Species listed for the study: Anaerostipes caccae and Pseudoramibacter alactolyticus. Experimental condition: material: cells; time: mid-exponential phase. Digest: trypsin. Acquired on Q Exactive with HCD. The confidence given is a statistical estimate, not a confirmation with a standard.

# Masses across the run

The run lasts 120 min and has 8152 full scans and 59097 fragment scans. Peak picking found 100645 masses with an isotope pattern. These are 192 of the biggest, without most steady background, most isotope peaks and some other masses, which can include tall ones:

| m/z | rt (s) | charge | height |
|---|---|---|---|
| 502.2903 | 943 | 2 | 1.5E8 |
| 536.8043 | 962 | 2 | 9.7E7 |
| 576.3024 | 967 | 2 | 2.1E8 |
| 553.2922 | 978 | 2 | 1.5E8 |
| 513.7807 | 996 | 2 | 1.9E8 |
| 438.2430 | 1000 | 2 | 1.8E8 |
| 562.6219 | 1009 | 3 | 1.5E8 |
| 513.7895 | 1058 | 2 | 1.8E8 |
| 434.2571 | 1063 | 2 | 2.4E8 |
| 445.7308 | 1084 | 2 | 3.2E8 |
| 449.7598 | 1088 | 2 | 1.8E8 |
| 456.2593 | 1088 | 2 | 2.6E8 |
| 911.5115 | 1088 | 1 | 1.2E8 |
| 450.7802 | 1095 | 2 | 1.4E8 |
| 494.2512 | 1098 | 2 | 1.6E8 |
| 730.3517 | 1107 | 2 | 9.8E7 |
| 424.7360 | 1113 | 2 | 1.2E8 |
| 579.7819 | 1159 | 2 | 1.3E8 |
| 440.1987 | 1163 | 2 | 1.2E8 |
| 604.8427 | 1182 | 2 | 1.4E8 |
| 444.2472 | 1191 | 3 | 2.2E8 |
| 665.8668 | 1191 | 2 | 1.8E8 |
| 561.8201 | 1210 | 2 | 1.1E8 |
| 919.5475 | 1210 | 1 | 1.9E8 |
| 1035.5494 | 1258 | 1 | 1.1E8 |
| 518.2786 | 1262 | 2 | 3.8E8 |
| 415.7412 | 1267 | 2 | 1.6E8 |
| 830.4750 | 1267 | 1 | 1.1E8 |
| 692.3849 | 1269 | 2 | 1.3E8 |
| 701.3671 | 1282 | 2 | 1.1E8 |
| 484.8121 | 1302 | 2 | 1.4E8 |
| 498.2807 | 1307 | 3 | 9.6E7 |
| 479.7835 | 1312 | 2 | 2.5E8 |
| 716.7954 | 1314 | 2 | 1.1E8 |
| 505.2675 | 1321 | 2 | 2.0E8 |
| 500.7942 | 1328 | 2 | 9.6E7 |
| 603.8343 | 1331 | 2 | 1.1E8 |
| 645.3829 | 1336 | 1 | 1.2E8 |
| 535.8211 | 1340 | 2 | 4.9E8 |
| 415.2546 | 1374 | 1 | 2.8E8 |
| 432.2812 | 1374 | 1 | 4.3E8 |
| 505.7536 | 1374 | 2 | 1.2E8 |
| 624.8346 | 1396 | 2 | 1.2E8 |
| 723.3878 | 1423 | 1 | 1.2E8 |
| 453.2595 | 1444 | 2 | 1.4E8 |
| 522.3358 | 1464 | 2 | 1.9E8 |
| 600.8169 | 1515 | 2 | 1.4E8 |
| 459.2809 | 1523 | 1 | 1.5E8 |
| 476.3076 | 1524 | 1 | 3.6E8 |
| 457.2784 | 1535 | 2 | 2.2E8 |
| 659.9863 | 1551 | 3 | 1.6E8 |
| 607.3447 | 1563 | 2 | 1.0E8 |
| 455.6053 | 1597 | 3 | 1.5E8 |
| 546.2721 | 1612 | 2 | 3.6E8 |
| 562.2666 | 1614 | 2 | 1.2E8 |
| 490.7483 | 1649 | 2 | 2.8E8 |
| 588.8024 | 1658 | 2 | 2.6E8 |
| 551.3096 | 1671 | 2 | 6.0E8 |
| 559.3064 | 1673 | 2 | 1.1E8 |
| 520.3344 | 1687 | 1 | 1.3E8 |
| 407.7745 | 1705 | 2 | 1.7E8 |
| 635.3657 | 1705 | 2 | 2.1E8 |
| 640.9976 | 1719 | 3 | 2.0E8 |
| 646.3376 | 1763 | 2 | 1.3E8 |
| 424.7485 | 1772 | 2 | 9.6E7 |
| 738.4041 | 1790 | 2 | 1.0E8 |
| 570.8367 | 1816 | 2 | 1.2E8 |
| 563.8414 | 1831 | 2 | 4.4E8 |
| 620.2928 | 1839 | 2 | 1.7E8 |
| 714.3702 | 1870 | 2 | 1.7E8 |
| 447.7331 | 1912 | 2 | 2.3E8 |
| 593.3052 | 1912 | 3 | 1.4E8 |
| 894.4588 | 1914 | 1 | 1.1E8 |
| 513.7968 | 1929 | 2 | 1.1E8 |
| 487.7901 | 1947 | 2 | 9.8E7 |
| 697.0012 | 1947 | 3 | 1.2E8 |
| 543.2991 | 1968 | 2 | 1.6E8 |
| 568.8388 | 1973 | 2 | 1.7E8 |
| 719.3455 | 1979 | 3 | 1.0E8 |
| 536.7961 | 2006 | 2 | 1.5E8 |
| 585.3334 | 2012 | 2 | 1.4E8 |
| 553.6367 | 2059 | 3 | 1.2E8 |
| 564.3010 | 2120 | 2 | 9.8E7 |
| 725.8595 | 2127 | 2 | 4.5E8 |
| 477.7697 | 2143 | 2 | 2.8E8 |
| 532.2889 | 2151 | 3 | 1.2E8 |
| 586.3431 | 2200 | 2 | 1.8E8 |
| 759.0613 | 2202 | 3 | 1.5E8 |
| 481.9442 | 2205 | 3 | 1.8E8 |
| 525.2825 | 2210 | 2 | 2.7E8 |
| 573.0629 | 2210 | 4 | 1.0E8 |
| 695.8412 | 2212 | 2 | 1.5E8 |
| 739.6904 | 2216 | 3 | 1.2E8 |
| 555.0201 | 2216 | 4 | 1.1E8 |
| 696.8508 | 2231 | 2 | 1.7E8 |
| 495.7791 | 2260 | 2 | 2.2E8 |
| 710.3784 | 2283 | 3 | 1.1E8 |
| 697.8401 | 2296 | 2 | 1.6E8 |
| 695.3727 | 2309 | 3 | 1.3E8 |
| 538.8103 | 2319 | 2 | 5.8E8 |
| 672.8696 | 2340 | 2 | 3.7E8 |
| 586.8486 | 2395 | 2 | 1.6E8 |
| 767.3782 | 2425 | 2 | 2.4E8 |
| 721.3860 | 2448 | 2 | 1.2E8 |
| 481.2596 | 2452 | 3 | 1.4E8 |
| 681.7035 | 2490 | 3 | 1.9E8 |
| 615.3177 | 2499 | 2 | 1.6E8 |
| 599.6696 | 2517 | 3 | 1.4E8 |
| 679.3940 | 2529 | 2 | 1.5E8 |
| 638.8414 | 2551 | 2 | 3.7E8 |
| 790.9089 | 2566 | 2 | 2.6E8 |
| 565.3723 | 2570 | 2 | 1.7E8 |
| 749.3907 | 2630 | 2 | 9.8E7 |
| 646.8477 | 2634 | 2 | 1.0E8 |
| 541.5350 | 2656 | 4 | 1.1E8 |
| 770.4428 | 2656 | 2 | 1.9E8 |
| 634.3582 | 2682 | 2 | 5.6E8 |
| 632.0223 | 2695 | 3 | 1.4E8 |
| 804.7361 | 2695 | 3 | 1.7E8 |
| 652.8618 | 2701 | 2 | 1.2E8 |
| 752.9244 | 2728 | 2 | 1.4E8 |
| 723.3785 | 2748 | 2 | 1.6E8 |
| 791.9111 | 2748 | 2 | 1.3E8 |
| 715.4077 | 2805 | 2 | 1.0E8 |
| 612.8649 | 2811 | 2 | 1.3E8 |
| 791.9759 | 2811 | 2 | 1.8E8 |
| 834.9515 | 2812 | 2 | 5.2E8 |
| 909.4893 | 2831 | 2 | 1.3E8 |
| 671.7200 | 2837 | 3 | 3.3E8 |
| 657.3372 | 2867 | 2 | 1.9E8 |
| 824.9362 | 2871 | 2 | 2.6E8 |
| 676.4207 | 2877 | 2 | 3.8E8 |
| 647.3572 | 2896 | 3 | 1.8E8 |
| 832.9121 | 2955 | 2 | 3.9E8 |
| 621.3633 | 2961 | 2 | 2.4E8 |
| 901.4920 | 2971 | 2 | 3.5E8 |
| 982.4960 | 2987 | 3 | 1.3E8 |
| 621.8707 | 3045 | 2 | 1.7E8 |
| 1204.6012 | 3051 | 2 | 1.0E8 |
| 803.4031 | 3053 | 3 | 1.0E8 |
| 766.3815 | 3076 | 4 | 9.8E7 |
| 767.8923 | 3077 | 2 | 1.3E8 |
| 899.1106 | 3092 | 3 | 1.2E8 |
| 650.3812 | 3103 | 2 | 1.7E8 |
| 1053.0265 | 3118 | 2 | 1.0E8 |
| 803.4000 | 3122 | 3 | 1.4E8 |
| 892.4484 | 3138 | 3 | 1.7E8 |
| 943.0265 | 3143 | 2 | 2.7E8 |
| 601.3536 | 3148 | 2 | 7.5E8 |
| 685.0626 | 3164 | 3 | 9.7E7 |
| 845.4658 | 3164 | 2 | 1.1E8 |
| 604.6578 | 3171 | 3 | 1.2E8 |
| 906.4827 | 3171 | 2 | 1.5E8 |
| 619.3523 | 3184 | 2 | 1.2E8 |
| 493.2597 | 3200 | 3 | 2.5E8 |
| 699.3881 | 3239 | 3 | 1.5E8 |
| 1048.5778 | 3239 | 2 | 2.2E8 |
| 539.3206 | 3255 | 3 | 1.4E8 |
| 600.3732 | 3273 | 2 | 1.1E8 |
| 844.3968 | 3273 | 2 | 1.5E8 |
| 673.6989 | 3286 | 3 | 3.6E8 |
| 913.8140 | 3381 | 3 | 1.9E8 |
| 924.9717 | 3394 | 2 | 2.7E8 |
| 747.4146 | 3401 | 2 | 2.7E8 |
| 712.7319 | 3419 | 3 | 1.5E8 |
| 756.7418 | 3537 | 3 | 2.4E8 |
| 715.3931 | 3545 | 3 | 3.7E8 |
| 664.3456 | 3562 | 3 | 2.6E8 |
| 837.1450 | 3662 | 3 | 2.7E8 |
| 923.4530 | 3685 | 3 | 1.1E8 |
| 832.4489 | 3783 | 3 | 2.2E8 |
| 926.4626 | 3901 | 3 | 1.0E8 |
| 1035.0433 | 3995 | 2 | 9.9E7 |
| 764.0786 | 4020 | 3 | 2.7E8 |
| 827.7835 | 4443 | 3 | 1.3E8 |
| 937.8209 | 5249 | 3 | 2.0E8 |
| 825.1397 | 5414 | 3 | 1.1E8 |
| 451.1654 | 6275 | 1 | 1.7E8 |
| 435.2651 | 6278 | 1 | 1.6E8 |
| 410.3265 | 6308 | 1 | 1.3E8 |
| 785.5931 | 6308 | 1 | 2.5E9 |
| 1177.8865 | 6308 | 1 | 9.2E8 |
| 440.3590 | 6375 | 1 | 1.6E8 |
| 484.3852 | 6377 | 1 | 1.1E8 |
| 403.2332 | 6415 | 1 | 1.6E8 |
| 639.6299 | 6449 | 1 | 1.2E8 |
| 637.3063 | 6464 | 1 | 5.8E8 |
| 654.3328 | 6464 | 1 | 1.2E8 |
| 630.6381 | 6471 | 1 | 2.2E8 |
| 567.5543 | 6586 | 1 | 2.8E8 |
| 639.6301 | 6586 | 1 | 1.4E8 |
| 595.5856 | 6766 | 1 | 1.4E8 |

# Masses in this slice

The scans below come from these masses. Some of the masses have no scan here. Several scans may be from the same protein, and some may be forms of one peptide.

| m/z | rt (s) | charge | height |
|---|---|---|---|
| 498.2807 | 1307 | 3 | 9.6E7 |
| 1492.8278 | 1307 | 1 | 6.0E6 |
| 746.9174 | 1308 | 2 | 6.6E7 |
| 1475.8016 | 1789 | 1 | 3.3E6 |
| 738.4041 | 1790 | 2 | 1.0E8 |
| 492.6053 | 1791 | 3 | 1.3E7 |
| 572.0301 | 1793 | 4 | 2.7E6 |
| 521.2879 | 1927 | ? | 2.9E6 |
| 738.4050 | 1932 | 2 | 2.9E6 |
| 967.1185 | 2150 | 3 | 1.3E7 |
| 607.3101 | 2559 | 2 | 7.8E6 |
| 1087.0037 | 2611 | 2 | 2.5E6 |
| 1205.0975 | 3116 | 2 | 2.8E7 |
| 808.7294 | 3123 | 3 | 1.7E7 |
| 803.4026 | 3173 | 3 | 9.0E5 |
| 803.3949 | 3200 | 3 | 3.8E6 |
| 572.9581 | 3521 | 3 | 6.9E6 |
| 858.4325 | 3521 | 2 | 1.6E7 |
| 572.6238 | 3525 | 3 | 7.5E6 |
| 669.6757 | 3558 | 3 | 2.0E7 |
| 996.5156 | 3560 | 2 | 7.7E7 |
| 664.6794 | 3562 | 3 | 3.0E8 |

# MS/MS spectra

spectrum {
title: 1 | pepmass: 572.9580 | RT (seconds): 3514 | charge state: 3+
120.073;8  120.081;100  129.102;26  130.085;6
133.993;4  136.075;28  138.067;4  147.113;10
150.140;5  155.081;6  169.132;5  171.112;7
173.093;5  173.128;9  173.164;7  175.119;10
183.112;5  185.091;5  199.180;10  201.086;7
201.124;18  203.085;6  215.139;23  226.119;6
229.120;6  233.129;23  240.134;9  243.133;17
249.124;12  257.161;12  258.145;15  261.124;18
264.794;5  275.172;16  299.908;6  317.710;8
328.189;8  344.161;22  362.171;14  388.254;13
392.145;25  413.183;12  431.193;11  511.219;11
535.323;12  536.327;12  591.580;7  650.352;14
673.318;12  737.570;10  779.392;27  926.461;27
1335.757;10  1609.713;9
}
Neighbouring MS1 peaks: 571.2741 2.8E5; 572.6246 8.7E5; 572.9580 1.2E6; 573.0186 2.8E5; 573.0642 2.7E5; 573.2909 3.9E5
ID: IEPYTSVFEDFIQK with an M+1 precursor
ID confidence: firm, 99%
Could also be: nothing close
Protein: Electron transfer flavoprotein FAD-binding domain protein (etfA, B0MCR0, Anaerostipes caccae)
Explained peaks:
147.113	y(1) +K
275.172	y(2) +Q
388.254	y(3) +I
535.323	y(4) +F
650.352	y(5) +D
779.392	y(6) +E
926.461	y(7) +F
243.133	b(2) +IE
129.102	y(1)-18
130.085	y(1)-17
257.161	y(2)-18
258.145	y(2)-17
673.318	b(6)-18
215.139	a(2)
233.129	int PY-28
261.124	int PY
344.161	int PYT-18
362.171	int PYT
392.145	int FED
120.081	immonium F
136.075	immonium Y
536.327	y(4) 13C

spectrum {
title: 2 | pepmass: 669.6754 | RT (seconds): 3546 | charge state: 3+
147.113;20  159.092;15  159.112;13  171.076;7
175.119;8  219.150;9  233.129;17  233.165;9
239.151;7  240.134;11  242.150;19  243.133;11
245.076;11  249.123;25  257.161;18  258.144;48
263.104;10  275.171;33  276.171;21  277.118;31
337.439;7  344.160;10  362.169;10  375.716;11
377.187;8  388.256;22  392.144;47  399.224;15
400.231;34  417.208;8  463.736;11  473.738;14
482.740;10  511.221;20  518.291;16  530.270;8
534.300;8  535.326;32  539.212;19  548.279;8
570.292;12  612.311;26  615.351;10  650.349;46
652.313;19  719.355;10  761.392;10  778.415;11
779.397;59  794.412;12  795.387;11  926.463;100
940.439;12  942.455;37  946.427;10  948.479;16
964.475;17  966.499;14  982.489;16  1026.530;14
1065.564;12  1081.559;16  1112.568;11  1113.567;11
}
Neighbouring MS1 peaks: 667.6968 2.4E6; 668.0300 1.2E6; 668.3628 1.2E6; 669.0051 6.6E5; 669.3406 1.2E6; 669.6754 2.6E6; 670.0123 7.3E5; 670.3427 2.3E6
ID: FKIEP(+15.99)YTSVFEDFIQK
ID confidence: tentative, 50%
Could also be: another sequence or form (tentative, 50%)
Protein: Electron transfer flavoprotein FAD-binding domain protein (etfA, B0MCR0, Anaerostipes caccae), if the peptide is right
Explained peaks:
147.113	y(1) +K
275.171	y(2) +Q
388.256	y(3) +I
535.326	y(4) +F
650.349	y(5) +D
779.397	y(6) +E
926.463	y(7) +F
463.736	y(7)(2+)
1112.568	y(9) +SV
276.171	b(2) +FK
518.291	b(4) +IE
794.412	b(6) +P(+15.99)Y
982.489	b(8) +TS
1081.559	b(9) +V
257.161	y(2)-18
258.144	y(2)-17
761.392	y(6)-18
548.279	y(9)-17(2+)
964.475	b(8)-18
482.740	b(8)-18(2+)
242.150	int IQ
243.133	int IE
245.076	int ED
249.123	int P(+15.99)Y-28
263.104	int DF
277.118	int P(+15.99)Y
392.144	int FED
539.212	int FEDF
1113.567	y(9) 13C

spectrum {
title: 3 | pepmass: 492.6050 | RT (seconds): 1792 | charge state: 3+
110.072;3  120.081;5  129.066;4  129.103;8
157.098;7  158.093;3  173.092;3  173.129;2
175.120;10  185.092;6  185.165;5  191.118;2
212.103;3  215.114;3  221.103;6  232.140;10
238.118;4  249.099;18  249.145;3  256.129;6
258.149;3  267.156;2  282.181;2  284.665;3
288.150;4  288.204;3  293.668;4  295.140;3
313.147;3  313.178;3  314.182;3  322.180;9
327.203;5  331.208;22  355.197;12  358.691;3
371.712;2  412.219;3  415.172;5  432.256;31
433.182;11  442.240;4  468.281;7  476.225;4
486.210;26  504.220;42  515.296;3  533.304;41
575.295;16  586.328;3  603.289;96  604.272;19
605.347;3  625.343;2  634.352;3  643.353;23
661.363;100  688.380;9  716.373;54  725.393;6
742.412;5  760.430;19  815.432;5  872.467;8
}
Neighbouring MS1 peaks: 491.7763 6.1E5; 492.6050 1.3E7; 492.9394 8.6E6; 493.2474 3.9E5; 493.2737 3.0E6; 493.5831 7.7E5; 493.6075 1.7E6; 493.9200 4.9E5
ID: (-17.03)-QHPSAVLVGATTVGR
ID confidence: firm, 99%
Could also be: nothing close
Protein: Electron transfer flavoprotein FAD-binding domain protein (etfA, B0MCR0, Anaerostipes caccae)
Explained peaks:
175.120	y(1) +R
232.140	y(2) +G
331.208	y(3) +V
432.256	y(4) +T
533.304	y(5) +T
267.156	y(5)(2+)
661.363	y(7) +GA
760.430	y(8) +V
249.099	b(2) +(-17.03)-QH
433.182	b(4) +PS
504.220	b(5) +A
603.289	b(6) +V
716.373	b(7) +L
358.691	b(7)(2+)
872.467	b(9) +VG
158.093	y(1)-17
215.114	y(2)-17
314.182	y(3)-17
515.296	y(5)-18
258.149	y(5)-18(2+)
586.328	y(6)-18
293.668	y(6)-18(2+)
643.353	y(7)-18
322.180	y(7)-18(2+)
371.712	y(8)-18(2+)
605.347	y(13)-18(2+)
415.172	b(4)-18
486.210	b(5)-18
221.103	a(2)
476.225	a(5)
575.295	a(6)
688.380	a(7)
129.066	int GA
129.103	int VG-28
157.098	int VG
173.092	int AT
185.092	int PS
238.118	int PSA-18
256.129	int PSA
355.197	int PSAV
468.281	int PSAVL
110.072	immonium H

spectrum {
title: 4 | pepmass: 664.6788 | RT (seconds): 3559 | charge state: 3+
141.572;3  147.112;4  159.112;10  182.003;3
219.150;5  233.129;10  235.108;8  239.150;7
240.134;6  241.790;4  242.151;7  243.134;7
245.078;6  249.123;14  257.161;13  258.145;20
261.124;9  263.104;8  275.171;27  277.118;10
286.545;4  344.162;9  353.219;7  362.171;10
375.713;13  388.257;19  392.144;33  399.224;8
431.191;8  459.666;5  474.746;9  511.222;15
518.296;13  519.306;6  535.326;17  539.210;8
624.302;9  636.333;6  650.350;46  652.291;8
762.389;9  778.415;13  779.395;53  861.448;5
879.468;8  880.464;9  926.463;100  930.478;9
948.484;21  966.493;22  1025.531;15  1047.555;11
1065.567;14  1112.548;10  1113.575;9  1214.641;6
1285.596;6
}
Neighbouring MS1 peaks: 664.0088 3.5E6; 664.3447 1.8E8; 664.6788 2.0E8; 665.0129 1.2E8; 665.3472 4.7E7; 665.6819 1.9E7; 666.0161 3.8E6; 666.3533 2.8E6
ID: FKIEPYTSVFEDFIQK with an M+1 precursor
ID confidence: firm, 99%
Could also be: nothing close
Protein: Electron transfer flavoprotein FAD-binding domain protein (etfA, B0MCR0, Anaerostipes caccae)
Explained peaks:
147.112	y(1) +K
275.171	y(2) +Q
388.257	y(3) +I
535.326	y(4) +F
650.350	y(5) +D
779.395	y(6) +E
926.463	y(7) +F
1025.531	y(8) +V
1112.548	y(9) +S
518.296	b(4)
778.415	b(6) +PY
879.468	b(7) +T
966.493	b(8) +S
1065.567	b(9) +V
257.161	y(2)-18
258.145	y(2)-17
861.448	b(7)-18
948.484	b(8)-18
474.746	b(8)-18(2+)
1047.555	b(9)-18
233.129	int PY-28
235.108	int DF-28
242.151	int IQ
243.134	int IE
245.078	int ED
249.123	int FE-28
261.124	int PY
263.104	int DF
277.118	int FE
344.162	int PYT-18
362.171	int PYT
392.144	int FED
880.464	b(7) 13C

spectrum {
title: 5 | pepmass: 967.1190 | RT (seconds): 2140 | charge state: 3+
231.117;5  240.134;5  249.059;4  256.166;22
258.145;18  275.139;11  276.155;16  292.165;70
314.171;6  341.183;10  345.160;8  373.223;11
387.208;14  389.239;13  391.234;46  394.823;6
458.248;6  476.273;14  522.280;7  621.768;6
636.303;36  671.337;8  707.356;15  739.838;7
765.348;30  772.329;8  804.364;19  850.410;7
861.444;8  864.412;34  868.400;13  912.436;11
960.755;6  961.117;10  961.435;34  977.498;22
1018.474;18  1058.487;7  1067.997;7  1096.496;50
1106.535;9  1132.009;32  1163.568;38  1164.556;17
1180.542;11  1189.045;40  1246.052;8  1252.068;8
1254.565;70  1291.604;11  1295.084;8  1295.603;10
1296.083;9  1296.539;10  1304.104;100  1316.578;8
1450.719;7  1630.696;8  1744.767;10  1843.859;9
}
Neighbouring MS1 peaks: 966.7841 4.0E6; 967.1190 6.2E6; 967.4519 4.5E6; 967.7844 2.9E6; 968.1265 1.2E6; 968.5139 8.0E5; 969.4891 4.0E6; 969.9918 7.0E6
ID: YKVMNAPERMEEEQGEIVEC(+57.02)SIEK with an M+1 precursor
ID confidence: firm, 99%
Could also be: nothing close
Protein: Electron transfer flavoprotein FAD-binding domain protein (etfA, B0MCR0, Anaerostipes caccae)
Explained peaks:
276.155	y(2) +EK
389.239	y(3) +I
476.273	y(4) +S
636.303	y(5) +C(+57.02)
765.348	y(6) +E
864.412	y(7) +V
977.498	y(8) +I
1106.535	y(9) +E
1163.568	y(10) +G
1291.604	y(11) +Q
1096.496	y(18)(2+)
1189.045	y(20)(2+) +NA
1254.565	y(21)(2+) +M
1304.104	y(22)(2+) +V
292.165	b(2) +YK
391.234	b(3) +V
522.280	b(4) +M
707.356	b(6) +NA
739.838	b(12)(2+)
804.364	b(13)(2+) +E
868.400	b(14)(2+) +Q
961.435	b(16)(2+) +GE
1132.009	b(19)(2+) +IVE
258.145	y(2)-18
1180.542	y(20)-17(2+)
1246.052	y(21)-17(2+)
1295.084	y(22)-18(2+)
275.139	b(2)-17
373.223	b(3)-18
1058.487	b(18)-18(2+)
961.117	prec-17(3+)
231.117	int VM
345.160	int VMN
772.329	int PERMEE

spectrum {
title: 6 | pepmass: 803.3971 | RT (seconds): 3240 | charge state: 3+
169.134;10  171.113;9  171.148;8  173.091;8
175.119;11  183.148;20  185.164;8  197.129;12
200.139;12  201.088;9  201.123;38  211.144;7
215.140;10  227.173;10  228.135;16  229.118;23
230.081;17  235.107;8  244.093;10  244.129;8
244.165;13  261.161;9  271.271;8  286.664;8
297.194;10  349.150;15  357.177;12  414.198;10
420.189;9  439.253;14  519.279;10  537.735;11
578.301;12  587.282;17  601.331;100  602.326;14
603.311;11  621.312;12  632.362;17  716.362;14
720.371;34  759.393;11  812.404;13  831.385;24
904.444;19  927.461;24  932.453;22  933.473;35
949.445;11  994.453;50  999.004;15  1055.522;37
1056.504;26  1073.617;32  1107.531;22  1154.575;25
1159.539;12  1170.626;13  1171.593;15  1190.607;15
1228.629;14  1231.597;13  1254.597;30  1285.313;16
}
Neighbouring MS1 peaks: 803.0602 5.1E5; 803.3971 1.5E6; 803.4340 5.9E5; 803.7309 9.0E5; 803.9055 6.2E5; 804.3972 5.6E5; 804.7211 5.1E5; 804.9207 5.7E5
ID: ELLHYGVDQVFLYDDPELSR
ID confidence: good, 90%
Could also be: nothing close
Protein: Electron transfer flavoprotein FAD-binding domain protein (etfA, B0MCR0, Anaerostipes caccae)
Explained peaks:
175.119	y(1) +R
601.331	y(5)
716.362	y(6) +D
831.385	y(7) +D
994.453	y(8) +Y
1107.531	y(9) +L
1254.597	y(10) +F
927.461	b(8)
1055.522	b(9) +Q
1154.575	b(10) +V
904.444	b(15)(2+)
244.129	y(4)-17(2+)
949.445	y(16)-18(2+)
215.140	a(2)

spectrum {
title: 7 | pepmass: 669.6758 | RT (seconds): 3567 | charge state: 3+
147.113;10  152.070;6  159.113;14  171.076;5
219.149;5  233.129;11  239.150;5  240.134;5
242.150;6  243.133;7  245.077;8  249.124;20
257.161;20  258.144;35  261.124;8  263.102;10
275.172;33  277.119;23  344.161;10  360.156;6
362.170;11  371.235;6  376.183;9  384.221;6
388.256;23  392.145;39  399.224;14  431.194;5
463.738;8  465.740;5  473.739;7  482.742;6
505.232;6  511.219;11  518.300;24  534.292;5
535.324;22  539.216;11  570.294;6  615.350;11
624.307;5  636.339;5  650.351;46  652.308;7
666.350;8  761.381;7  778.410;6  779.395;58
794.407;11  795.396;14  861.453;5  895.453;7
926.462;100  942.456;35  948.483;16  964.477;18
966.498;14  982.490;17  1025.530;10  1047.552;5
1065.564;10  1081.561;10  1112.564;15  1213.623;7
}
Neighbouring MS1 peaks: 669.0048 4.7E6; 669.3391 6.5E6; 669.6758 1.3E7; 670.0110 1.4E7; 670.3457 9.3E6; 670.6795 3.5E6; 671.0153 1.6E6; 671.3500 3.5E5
ID: FKIEP(+15.99)YTSVFEDFIQK
ID confidence: tentative, 60%
Could also be: another sequence or form (tentative, 40%)
Protein: Electron transfer flavoprotein FAD-binding domain protein (etfA, B0MCR0, Anaerostipes caccae), if the peptide is right
Explained peaks:
147.113	y(1) +K
275.172	y(2) +Q
388.256	y(3) +I
535.324	y(4) +F
650.351	y(5) +D
779.395	y(6) +E
926.462	y(7) +F
463.738	y(7)(2+)
1025.530	y(8) +V
1112.564	y(9) +S
518.300	b(4)
794.407	b(6) +P(+15.99)Y
895.453	b(7) +T
982.490	b(8) +S
1081.561	b(9) +V
257.161	y(2)-18
258.144	y(2)-17
761.381	y(6)-18
964.477	b(8)-18
482.742	b(8)-18(2+)
242.150	int IQ
243.133	int IE
245.077	int ED
249.124	int P(+15.99)Y-28
263.102	int DF
277.119	int P(+15.99)Y
392.145	int FED
505.232	int EDFI
539.216	int FEDF

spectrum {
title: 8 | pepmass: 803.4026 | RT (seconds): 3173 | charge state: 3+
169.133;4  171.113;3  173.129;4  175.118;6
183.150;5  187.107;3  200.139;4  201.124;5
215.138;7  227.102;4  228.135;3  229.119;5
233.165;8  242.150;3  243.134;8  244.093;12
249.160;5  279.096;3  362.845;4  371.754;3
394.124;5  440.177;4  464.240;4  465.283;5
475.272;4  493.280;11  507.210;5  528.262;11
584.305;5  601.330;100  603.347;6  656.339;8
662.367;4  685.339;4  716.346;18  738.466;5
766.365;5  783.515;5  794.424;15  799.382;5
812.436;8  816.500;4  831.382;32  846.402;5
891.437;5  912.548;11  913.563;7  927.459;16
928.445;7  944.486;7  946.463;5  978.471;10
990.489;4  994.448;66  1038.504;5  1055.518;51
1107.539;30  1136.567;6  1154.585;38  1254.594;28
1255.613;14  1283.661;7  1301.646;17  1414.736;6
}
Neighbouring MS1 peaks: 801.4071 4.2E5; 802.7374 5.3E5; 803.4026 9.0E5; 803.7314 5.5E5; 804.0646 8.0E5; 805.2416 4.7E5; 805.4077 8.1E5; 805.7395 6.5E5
The same precursor as scan 6. Shared peaks include scan 6's b(10), y(1), y(5), y(6), y(7), y(8), y(9) and y(10).
ID: ELLHYGVDQVFLYDDPELSR
ID confidence: firm, 99%
Could also be: nothing close
Protein: Electron transfer flavoprotein FAD-binding domain protein (etfA, B0MCR0, Anaerostipes caccae)
Explained peaks:
175.118	y(1) +R
601.330	y(5)
716.346	y(6) +D
831.382	y(7) +D
994.448	y(8) +Y
1107.539	y(9) +L
1254.594	y(10) +F
243.134	b(2) +EL
493.280	b(4) +LH
656.339	b(5) +Y
812.436	b(7) +GV
927.459	b(8) +D
464.240	b(8)(2+)
1055.518	b(9) +Q
528.262	b(9)(2+)
1154.585	b(10) +V
1301.646	b(11) +F
1414.736	b(12) +L
584.305	y(5)-17
475.272	b(4)-18
794.424	b(7)-18
1038.504	b(9)-17
1136.567	b(10)-18
1283.661	b(11)-18
215.138	a(2)
465.283	a(4)
173.129	int LS-28
200.139	int QV-28
201.124	int LS
227.102	int PE
228.135	int QV
244.093	int DQ
279.096	int YD
394.124	int YDD
507.210	int LYDD

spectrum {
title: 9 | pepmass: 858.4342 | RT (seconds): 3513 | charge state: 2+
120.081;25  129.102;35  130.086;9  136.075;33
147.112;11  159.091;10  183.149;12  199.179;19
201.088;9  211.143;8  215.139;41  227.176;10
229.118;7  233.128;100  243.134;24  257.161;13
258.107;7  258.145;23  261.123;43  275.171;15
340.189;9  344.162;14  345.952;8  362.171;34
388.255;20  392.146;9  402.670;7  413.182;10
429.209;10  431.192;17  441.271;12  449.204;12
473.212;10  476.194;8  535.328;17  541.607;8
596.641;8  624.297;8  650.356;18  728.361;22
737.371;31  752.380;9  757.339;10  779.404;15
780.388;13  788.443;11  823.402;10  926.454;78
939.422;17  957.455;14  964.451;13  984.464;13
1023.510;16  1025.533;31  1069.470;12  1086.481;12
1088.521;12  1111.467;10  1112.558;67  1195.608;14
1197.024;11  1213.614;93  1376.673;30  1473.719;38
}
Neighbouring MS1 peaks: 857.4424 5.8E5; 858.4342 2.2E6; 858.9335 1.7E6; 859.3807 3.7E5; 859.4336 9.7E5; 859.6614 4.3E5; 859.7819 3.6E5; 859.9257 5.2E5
ID: IEPYTSVFEDFIQK
ID confidence: firm, 99%
Could also be: nothing close
Protein: Electron transfer flavoprotein FAD-binding domain protein (etfA, B0MCR0, Anaerostipes caccae)
Explained peaks:
147.112	y(1) +K
275.171	y(2) +Q
388.255	y(3) +I
535.328	y(4) +F
650.356	y(5) +D
779.404	y(6) +E
926.454	y(7) +F
1025.533	y(8) +V
1112.558	y(9) +S
1213.614	y(10) +T
1376.673	y(11) +Y
1473.719	y(12) +P
737.371	y(12)(2+)
243.134	b(2) +IE
340.189	b(3) +P
129.102	y(1)-18
130.086	y(1)-17
257.161	y(2)-18
258.145	y(2)-17
1195.608	y(10)-18
728.361	y(12)-18(2+)
215.139	a(2)
233.128	int PY-28
261.123	int PY
344.162	int PYT-18
362.171	int PYT
392.146	int FED
449.204	int PYTS
120.081	immonium F
136.075	immonium Y

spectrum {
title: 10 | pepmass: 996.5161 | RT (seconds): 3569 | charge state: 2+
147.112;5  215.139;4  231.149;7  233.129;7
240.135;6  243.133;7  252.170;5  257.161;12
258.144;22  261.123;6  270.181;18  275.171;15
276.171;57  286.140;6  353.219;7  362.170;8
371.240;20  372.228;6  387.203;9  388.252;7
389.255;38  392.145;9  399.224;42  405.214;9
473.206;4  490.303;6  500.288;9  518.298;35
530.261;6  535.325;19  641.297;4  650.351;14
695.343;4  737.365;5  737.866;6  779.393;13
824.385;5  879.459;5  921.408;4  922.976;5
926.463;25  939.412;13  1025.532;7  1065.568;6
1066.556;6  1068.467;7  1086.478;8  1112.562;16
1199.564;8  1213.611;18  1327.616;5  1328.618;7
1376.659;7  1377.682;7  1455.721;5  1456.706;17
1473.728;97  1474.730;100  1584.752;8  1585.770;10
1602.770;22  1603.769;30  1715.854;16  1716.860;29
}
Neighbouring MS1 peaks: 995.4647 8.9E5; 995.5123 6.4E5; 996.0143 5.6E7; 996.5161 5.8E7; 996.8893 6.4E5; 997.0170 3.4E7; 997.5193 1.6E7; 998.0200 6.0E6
ID: FKIEPYTSVFEDFIQK with an M+1 precursor
ID confidence: firm, 99%
Could also be: nothing close
Protein: Electron transfer flavoprotein FAD-binding domain protein (etfA, B0MCR0, Anaerostipes caccae)
Explained peaks:
147.112	y(1) +K
275.171	y(2) +Q
388.252	y(3) +I
535.325	y(4) +F
650.351	y(5) +D
779.393	y(6) +E
926.463	y(7) +F
1025.532	y(8) +V
1112.562	y(9) +S
1213.611	y(10) +T
1473.728	y(12) +PY
737.365	y(12)(2+)
1602.770	y(13) +E
1715.854	y(14) +I
276.171	b(2) +FK
389.255	b(3) +I
518.298	b(4) +E
879.459	b(7) +PYT
1065.568	b(9) +SV
1456.706	b(12) +FED
1603.769	b(13) +F
1716.860	b(14) +I
257.161	y(2)-18
258.144	y(2)-17
1455.721	y(12)-18
1584.752	y(13)-18
371.240	b(3)-18
372.228	b(3)-17
500.288	b(4)-18
1585.770	b(13)-18
490.303	a(4)
215.139	int IE-28
233.129	int PY-28
243.133	int IE
261.123	int PY
362.170	int PYT
392.145	int FED
695.343	int PYTSVF
737.866	y(12)(2+) 13C
1474.730	y(12) 13C

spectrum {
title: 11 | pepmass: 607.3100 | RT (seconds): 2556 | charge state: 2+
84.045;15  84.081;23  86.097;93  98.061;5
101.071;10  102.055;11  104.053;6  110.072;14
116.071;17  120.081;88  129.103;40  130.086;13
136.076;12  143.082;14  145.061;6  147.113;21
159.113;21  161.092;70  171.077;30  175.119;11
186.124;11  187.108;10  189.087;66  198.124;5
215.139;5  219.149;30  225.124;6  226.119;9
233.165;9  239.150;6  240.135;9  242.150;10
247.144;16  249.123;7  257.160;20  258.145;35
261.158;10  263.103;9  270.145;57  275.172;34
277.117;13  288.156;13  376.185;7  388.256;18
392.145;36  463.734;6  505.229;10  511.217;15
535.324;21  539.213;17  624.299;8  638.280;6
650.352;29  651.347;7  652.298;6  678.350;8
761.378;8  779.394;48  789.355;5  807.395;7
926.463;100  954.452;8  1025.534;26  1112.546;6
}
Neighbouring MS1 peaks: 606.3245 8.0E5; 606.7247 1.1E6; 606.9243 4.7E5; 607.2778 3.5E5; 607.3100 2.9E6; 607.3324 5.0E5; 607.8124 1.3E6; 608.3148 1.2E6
Relative to scan 9, this peptide measures about 502.25 Da lighter. The peaks in common include scan 9's y(1), y(2), y(3), y(4), y(5), y(6), y(7) and y(8).
ID: TSVFEDFIQK
ID confidence: firm, 99%
Could also be: nothing close
Protein: Electron transfer flavoprotein FAD-binding domain protein (etfA, B0MCR0, Anaerostipes caccae)
Explained peaks:
147.113	y(1) +K
275.172	y(2) +Q
388.256	y(3) +I
535.324	y(4) +F
650.352	y(5) +D
779.394	y(6) +E
926.463	y(7) +F
463.734	y(7)(2+)
1025.534	y(8) +V
189.087	b(2) +TS
288.156	b(3) +V
129.103	y(1)-18
130.086	y(1)-17
257.160	y(2)-18
258.145	y(2)-17
761.378	y(6)-18
171.077	b(2)-18
270.145	b(3)-18
161.092	a(2)
159.113	int SV-28
187.108	int SV
219.149	int VF-28
233.165	int FI-28
242.150	int IQ
247.144	int VF
249.123	int FE-28
261.158	int FI
263.103	int DF
277.117	int FE
376.185	int VFE
392.145	int FED
505.229	int EDFI
539.213	int FEDF
84.045	immonium E-18
84.081	immonium K-17
86.097	immonium L/I
101.071	immonium Q
102.055	immonium E
120.081	immonium F

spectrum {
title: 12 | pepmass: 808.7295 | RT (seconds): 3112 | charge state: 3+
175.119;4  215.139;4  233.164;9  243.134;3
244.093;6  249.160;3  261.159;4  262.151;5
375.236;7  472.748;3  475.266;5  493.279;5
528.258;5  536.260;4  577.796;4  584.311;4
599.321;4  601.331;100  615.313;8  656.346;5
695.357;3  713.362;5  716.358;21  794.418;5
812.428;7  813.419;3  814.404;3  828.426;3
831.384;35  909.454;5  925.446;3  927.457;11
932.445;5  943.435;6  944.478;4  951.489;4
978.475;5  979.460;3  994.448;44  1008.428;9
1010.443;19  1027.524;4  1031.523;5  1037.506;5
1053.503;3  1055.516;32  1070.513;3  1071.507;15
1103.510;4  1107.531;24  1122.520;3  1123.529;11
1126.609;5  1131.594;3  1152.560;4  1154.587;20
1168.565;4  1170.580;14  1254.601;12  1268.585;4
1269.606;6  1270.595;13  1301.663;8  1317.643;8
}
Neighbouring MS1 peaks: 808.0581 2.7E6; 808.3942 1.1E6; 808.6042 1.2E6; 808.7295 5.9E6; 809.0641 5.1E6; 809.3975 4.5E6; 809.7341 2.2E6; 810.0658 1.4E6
ID: unknown

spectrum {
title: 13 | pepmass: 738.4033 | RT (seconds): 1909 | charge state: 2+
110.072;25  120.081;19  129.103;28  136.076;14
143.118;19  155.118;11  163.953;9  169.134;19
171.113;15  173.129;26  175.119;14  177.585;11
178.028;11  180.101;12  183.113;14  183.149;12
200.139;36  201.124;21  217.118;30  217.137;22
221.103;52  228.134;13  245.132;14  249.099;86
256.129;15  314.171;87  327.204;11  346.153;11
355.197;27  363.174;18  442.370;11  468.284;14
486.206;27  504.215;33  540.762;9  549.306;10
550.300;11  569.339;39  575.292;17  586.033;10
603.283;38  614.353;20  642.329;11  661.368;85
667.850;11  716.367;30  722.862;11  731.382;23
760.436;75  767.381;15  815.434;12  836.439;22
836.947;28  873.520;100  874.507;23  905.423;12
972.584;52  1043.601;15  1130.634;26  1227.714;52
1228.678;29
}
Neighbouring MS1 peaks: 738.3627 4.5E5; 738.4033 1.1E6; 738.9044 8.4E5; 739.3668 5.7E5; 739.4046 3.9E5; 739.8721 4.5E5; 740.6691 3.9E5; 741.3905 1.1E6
The same neutral mass as scan 3, at another charge, but 2 min later. Shared peaks include that scan's b(2), b(5), b(6), b(7), y(1), y(7) and y(8).
ID: (-17.03)-QHPSAVLVGATTVGR
ID confidence: firm, 99%
Could also be: nothing close
Protein: Electron transfer flavoprotein FAD-binding domain protein (etfA, B0MCR0, Anaerostipes caccae)
Explained peaks:
175.119	y(1) +R
661.368	y(7)
760.436	y(8) +V
873.520	y(9) +L
972.584	y(10) +V
1043.601	y(11) +A
1130.634	y(12) +S
1227.714	y(13) +P
614.353	y(13)(2+)
249.099	b(2) +(-17.03)-QH
346.153	b(3) +P
504.215	b(5) +SA
603.283	b(6) +V
716.367	b(7) +L
815.434	b(8) +V
486.206	b(5)-18
642.329	b(14)-18(2+)
221.103	a(2)
575.292	a(6)
143.118	int AV-28
171.113	int AV
173.129	int TV-28
183.113	int TV-18
201.124	int TV
228.134	int VGA
256.129	int PSA
355.197	int PSAV
468.284	int PSAVL
110.072	immonium H

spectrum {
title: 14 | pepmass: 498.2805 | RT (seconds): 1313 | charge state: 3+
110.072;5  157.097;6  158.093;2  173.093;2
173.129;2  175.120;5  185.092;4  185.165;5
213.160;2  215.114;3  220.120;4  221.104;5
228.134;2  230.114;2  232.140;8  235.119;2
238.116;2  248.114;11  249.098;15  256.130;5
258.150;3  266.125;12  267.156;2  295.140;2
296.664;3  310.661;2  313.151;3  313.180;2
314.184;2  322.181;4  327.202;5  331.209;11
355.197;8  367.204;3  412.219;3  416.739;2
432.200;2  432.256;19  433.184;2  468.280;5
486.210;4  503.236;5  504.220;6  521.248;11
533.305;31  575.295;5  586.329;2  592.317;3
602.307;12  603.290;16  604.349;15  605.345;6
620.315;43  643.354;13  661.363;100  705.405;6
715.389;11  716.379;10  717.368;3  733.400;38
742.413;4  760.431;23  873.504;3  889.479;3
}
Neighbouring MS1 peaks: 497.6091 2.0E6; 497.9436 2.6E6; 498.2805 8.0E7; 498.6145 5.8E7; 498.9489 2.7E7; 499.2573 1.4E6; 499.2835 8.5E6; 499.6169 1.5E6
Against scan 3, the neutral mass is about 17.03 Da heavier. The peaks in common include that scan's y(1), y(2), y(3), y(4), y(5), y(5)(2+), y(7) and y(8). Shifted by that mass, divided by the ion's charge: that scan's b(2) to 266.125, b(5) to 521.248, b(6) to 620.315, b(7) to 733.400, b(7)(2+) to 367.204.
ID: QHPSAVLVGATTVGR
ID confidence: firm, 99%
Could also be: nothing close
Protein: Electron transfer flavoprotein FAD-binding domain protein (etfA, B0MCR0, Anaerostipes caccae)
Explained peaks:
175.120	y(1) +R
232.140	y(2) +G
331.209	y(3) +V
432.256	y(4) +T
533.305	y(5) +T
267.156	y(5)(2+)
661.363	y(7) +GA
760.431	y(8) +V
266.125	b(2) +QH
521.248	b(5) +PSA
620.315	b(6) +V
310.661	b(6)(2+)
733.400	b(7) +L
367.204	b(7)(2+)
416.739	b(8)(2+) +V
158.093	y(1)-17
215.114	y(2)-17
314.184	y(3)-17
258.150	y(5)-18(2+)
586.329	y(6)-18
643.354	y(7)-18
322.181	y(7)-18(2+)
605.345	y(13)-18(2+)
248.114	b(2)-18
249.098	b(2)-17
432.200	b(4)-18
433.184	b(4)-17
503.236	b(5)-18
504.220	b(5)-17
602.307	b(6)-18
603.290	b(6)-17
715.389	b(7)-18
716.379	b(7)-17
592.317	a(6)
705.405	a(7)
157.097	int VG
173.093	int AT
185.092	int PS
185.165	int VL-28
213.160	int VL
228.134	int VGA
230.114	int GAT
235.119	int HP
238.116	int PSA-18
256.130	int PSA
355.197	int PSAV
468.280	int PSAVL
110.072	immonium H

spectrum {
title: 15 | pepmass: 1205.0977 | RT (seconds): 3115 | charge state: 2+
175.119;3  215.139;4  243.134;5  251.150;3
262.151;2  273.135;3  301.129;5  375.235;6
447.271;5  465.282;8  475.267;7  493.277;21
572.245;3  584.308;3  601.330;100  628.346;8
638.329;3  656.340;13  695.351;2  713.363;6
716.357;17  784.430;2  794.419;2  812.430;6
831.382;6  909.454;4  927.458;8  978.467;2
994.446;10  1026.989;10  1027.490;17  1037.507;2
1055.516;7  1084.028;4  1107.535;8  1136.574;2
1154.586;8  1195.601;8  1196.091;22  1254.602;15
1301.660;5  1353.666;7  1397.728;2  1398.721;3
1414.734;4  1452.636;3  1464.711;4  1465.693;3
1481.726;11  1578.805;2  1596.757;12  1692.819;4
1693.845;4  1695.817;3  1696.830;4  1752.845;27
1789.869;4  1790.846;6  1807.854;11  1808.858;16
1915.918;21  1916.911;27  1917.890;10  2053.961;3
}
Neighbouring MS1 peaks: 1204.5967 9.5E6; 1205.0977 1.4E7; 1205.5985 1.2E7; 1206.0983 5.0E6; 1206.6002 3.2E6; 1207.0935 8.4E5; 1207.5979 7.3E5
ID: ELLHYGVDQVFLYDDPELSR with an M+1 precursor
ID confidence: firm, 99%
Could also be: nothing close
Protein: Electron transfer flavoprotein FAD-binding domain protein (etfA, B0MCR0, Anaerostipes caccae)
Explained peaks:
175.119	y(1) +R
262.151	y(2) +S
375.235	y(3) +L
601.330	y(5) +PE
716.357	y(6) +D
831.382	y(7) +D
994.446	y(8) +Y
1107.535	y(9) +L
1254.602	y(10) +F
1353.666	y(11) +V
1481.726	y(12) +Q
1596.757	y(13) +D
1695.817	y(14) +V
1752.845	y(15) +G
1915.918	y(16) +Y
1026.989	y(17)(2+) +H
243.134	b(2) +EL
493.277	b(4) +LH
656.340	b(5) +Y
713.363	b(6) +G
812.430	b(7) +V
927.458	b(8) +D
1055.516	b(9) +Q
1154.586	b(10) +V
1301.660	b(11) +F
1414.734	b(12) +L
1692.819	b(14) +YD
1807.854	b(15) +D
584.308	y(5)-17
1464.711	y(12)-17
475.267	b(4)-18
638.329	b(5)-18
695.351	b(6)-18
794.419	b(7)-18
909.454	b(8)-18
1037.507	b(9)-18
1136.574	b(10)-18
215.139	a(2)
465.282	a(4)
628.346	a(5)
784.430	a(7)
251.150	int LH
273.135	int HY-28
301.129	int HY
1027.490	y(17)(2+) 13C
1696.830	y(14) 13C
1808.858	b(15) 13C
1916.911	y(16) 13C

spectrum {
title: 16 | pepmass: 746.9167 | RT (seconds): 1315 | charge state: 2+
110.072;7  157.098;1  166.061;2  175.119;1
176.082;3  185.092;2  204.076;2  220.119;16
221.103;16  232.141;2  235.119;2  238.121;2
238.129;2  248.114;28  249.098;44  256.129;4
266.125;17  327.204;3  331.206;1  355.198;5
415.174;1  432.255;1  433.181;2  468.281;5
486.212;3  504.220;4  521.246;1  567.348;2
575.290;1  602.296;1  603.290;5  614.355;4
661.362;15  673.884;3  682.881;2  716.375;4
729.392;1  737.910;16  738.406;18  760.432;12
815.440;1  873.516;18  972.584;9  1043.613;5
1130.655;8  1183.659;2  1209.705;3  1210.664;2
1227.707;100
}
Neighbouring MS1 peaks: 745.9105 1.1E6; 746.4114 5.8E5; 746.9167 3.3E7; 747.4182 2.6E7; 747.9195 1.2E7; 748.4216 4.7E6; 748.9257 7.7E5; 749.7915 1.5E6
Same neutral mass as scan 14, in a different charge state and at about the same time. Shared peaks include scan 14's b(2), b(5), y(1), y(2), y(3), y(4), y(7) and y(8).
ID: QHPSAVLVGATTVGR
ID confidence: firm, 99%
Could also be: nothing close
Protein: Electron transfer flavoprotein FAD-binding domain protein (etfA, B0MCR0, Anaerostipes caccae)
Explained peaks:
175.119	y(1) +R
232.141	y(2) +G
331.206	y(3) +V
432.255	y(4) +T
661.362	y(7) +GAT
760.432	y(8) +V
873.516	y(9) +L
972.584	y(10) +V
1043.613	y(11) +A
1130.655	y(12) +S
1227.707	y(13) +P
614.355	y(13)(2+)
682.881	y(14)(2+) +H
266.125	b(2) +QH
521.246	b(5) +PSA
1209.705	y(13)-18
673.884	y(14)-18(2+)
248.114	b(2)-18
249.098	b(2)-17
433.181	b(4)-17
504.220	b(5)-17
603.290	b(6)-17
716.375	b(7)-17
815.440	b(8)-17
238.129	a(2)
737.910	prec-18(2+)
738.406	prec-17(2+)
157.098	int VG
185.092	int PS
235.119	int HP
238.121	int PSA-18
256.129	int PSA
355.198	int PSAV
468.281	int PSAVL
567.348	int PSAVLV
110.072	immonium H

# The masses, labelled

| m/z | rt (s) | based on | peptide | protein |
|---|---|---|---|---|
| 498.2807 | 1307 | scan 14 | QHPSAVLVGATTVGR | etfA |
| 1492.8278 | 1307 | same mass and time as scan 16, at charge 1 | QHPSAVLVGATTVGR | etfA |
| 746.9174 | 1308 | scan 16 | QHPSAVLVGATTVGR | etfA |
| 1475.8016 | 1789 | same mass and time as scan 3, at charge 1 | (-17.03)-QHPSAVLVGATTVGR | etfA |
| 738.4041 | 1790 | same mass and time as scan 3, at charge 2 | (-17.03)-QHPSAVLVGATTVGR | etfA |
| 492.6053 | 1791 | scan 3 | (-17.03)-QHPSAVLVGATTVGR | etfA |
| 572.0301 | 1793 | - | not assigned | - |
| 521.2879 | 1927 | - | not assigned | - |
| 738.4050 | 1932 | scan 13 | (-17.03)-QHPSAVLVGATTVGR | etfA |
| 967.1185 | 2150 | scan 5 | YKVMNAPERMEEEQGEIVEC(+57.02)SIEK with an M+1 precursor | etfA |
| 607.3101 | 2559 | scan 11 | TSVFEDFIQK | etfA |
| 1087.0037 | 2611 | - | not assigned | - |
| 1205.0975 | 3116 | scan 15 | ELLHYGVDQVFLYDDPELSR with an M+1 precursor | etfA |
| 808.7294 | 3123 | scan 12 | not assigned | - |
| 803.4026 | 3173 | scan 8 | ELLHYGVDQVFLYDDPELSR | etfA |
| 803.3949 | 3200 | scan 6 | ELLHYGVDQVFLYDDPELSR | etfA |
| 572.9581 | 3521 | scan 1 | IEPYTSVFEDFIQK with an M+1 precursor | etfA |
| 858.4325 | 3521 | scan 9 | IEPYTSVFEDFIQK | etfA |
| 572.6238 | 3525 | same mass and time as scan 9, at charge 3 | IEPYTSVFEDFIQK | etfA |
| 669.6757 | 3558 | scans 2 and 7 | FKIEP(+15.99)YTSVFEDFIQK (uncertain) | etfA, if the peptide is right |
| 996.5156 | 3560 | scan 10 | FKIEPYTSVFEDFIQK with an M+1 precursor | etfA |
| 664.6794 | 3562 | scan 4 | FKIEPYTSVFEDFIQK with an M+1 precursor | etfA |

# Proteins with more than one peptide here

- Scans 1, 3, 4, 5, 6, 8, 9, 10, 11, 13, 14, 15 and 16: 6 peptides of Electron transfer flavoprotein FAD-binding domain protein (etfA, B0MCR0, Anaerostipes caccae). These scans cover residues 121-171 and 229-252 of its 397 residues. Scans 2 and 7 may belong here too.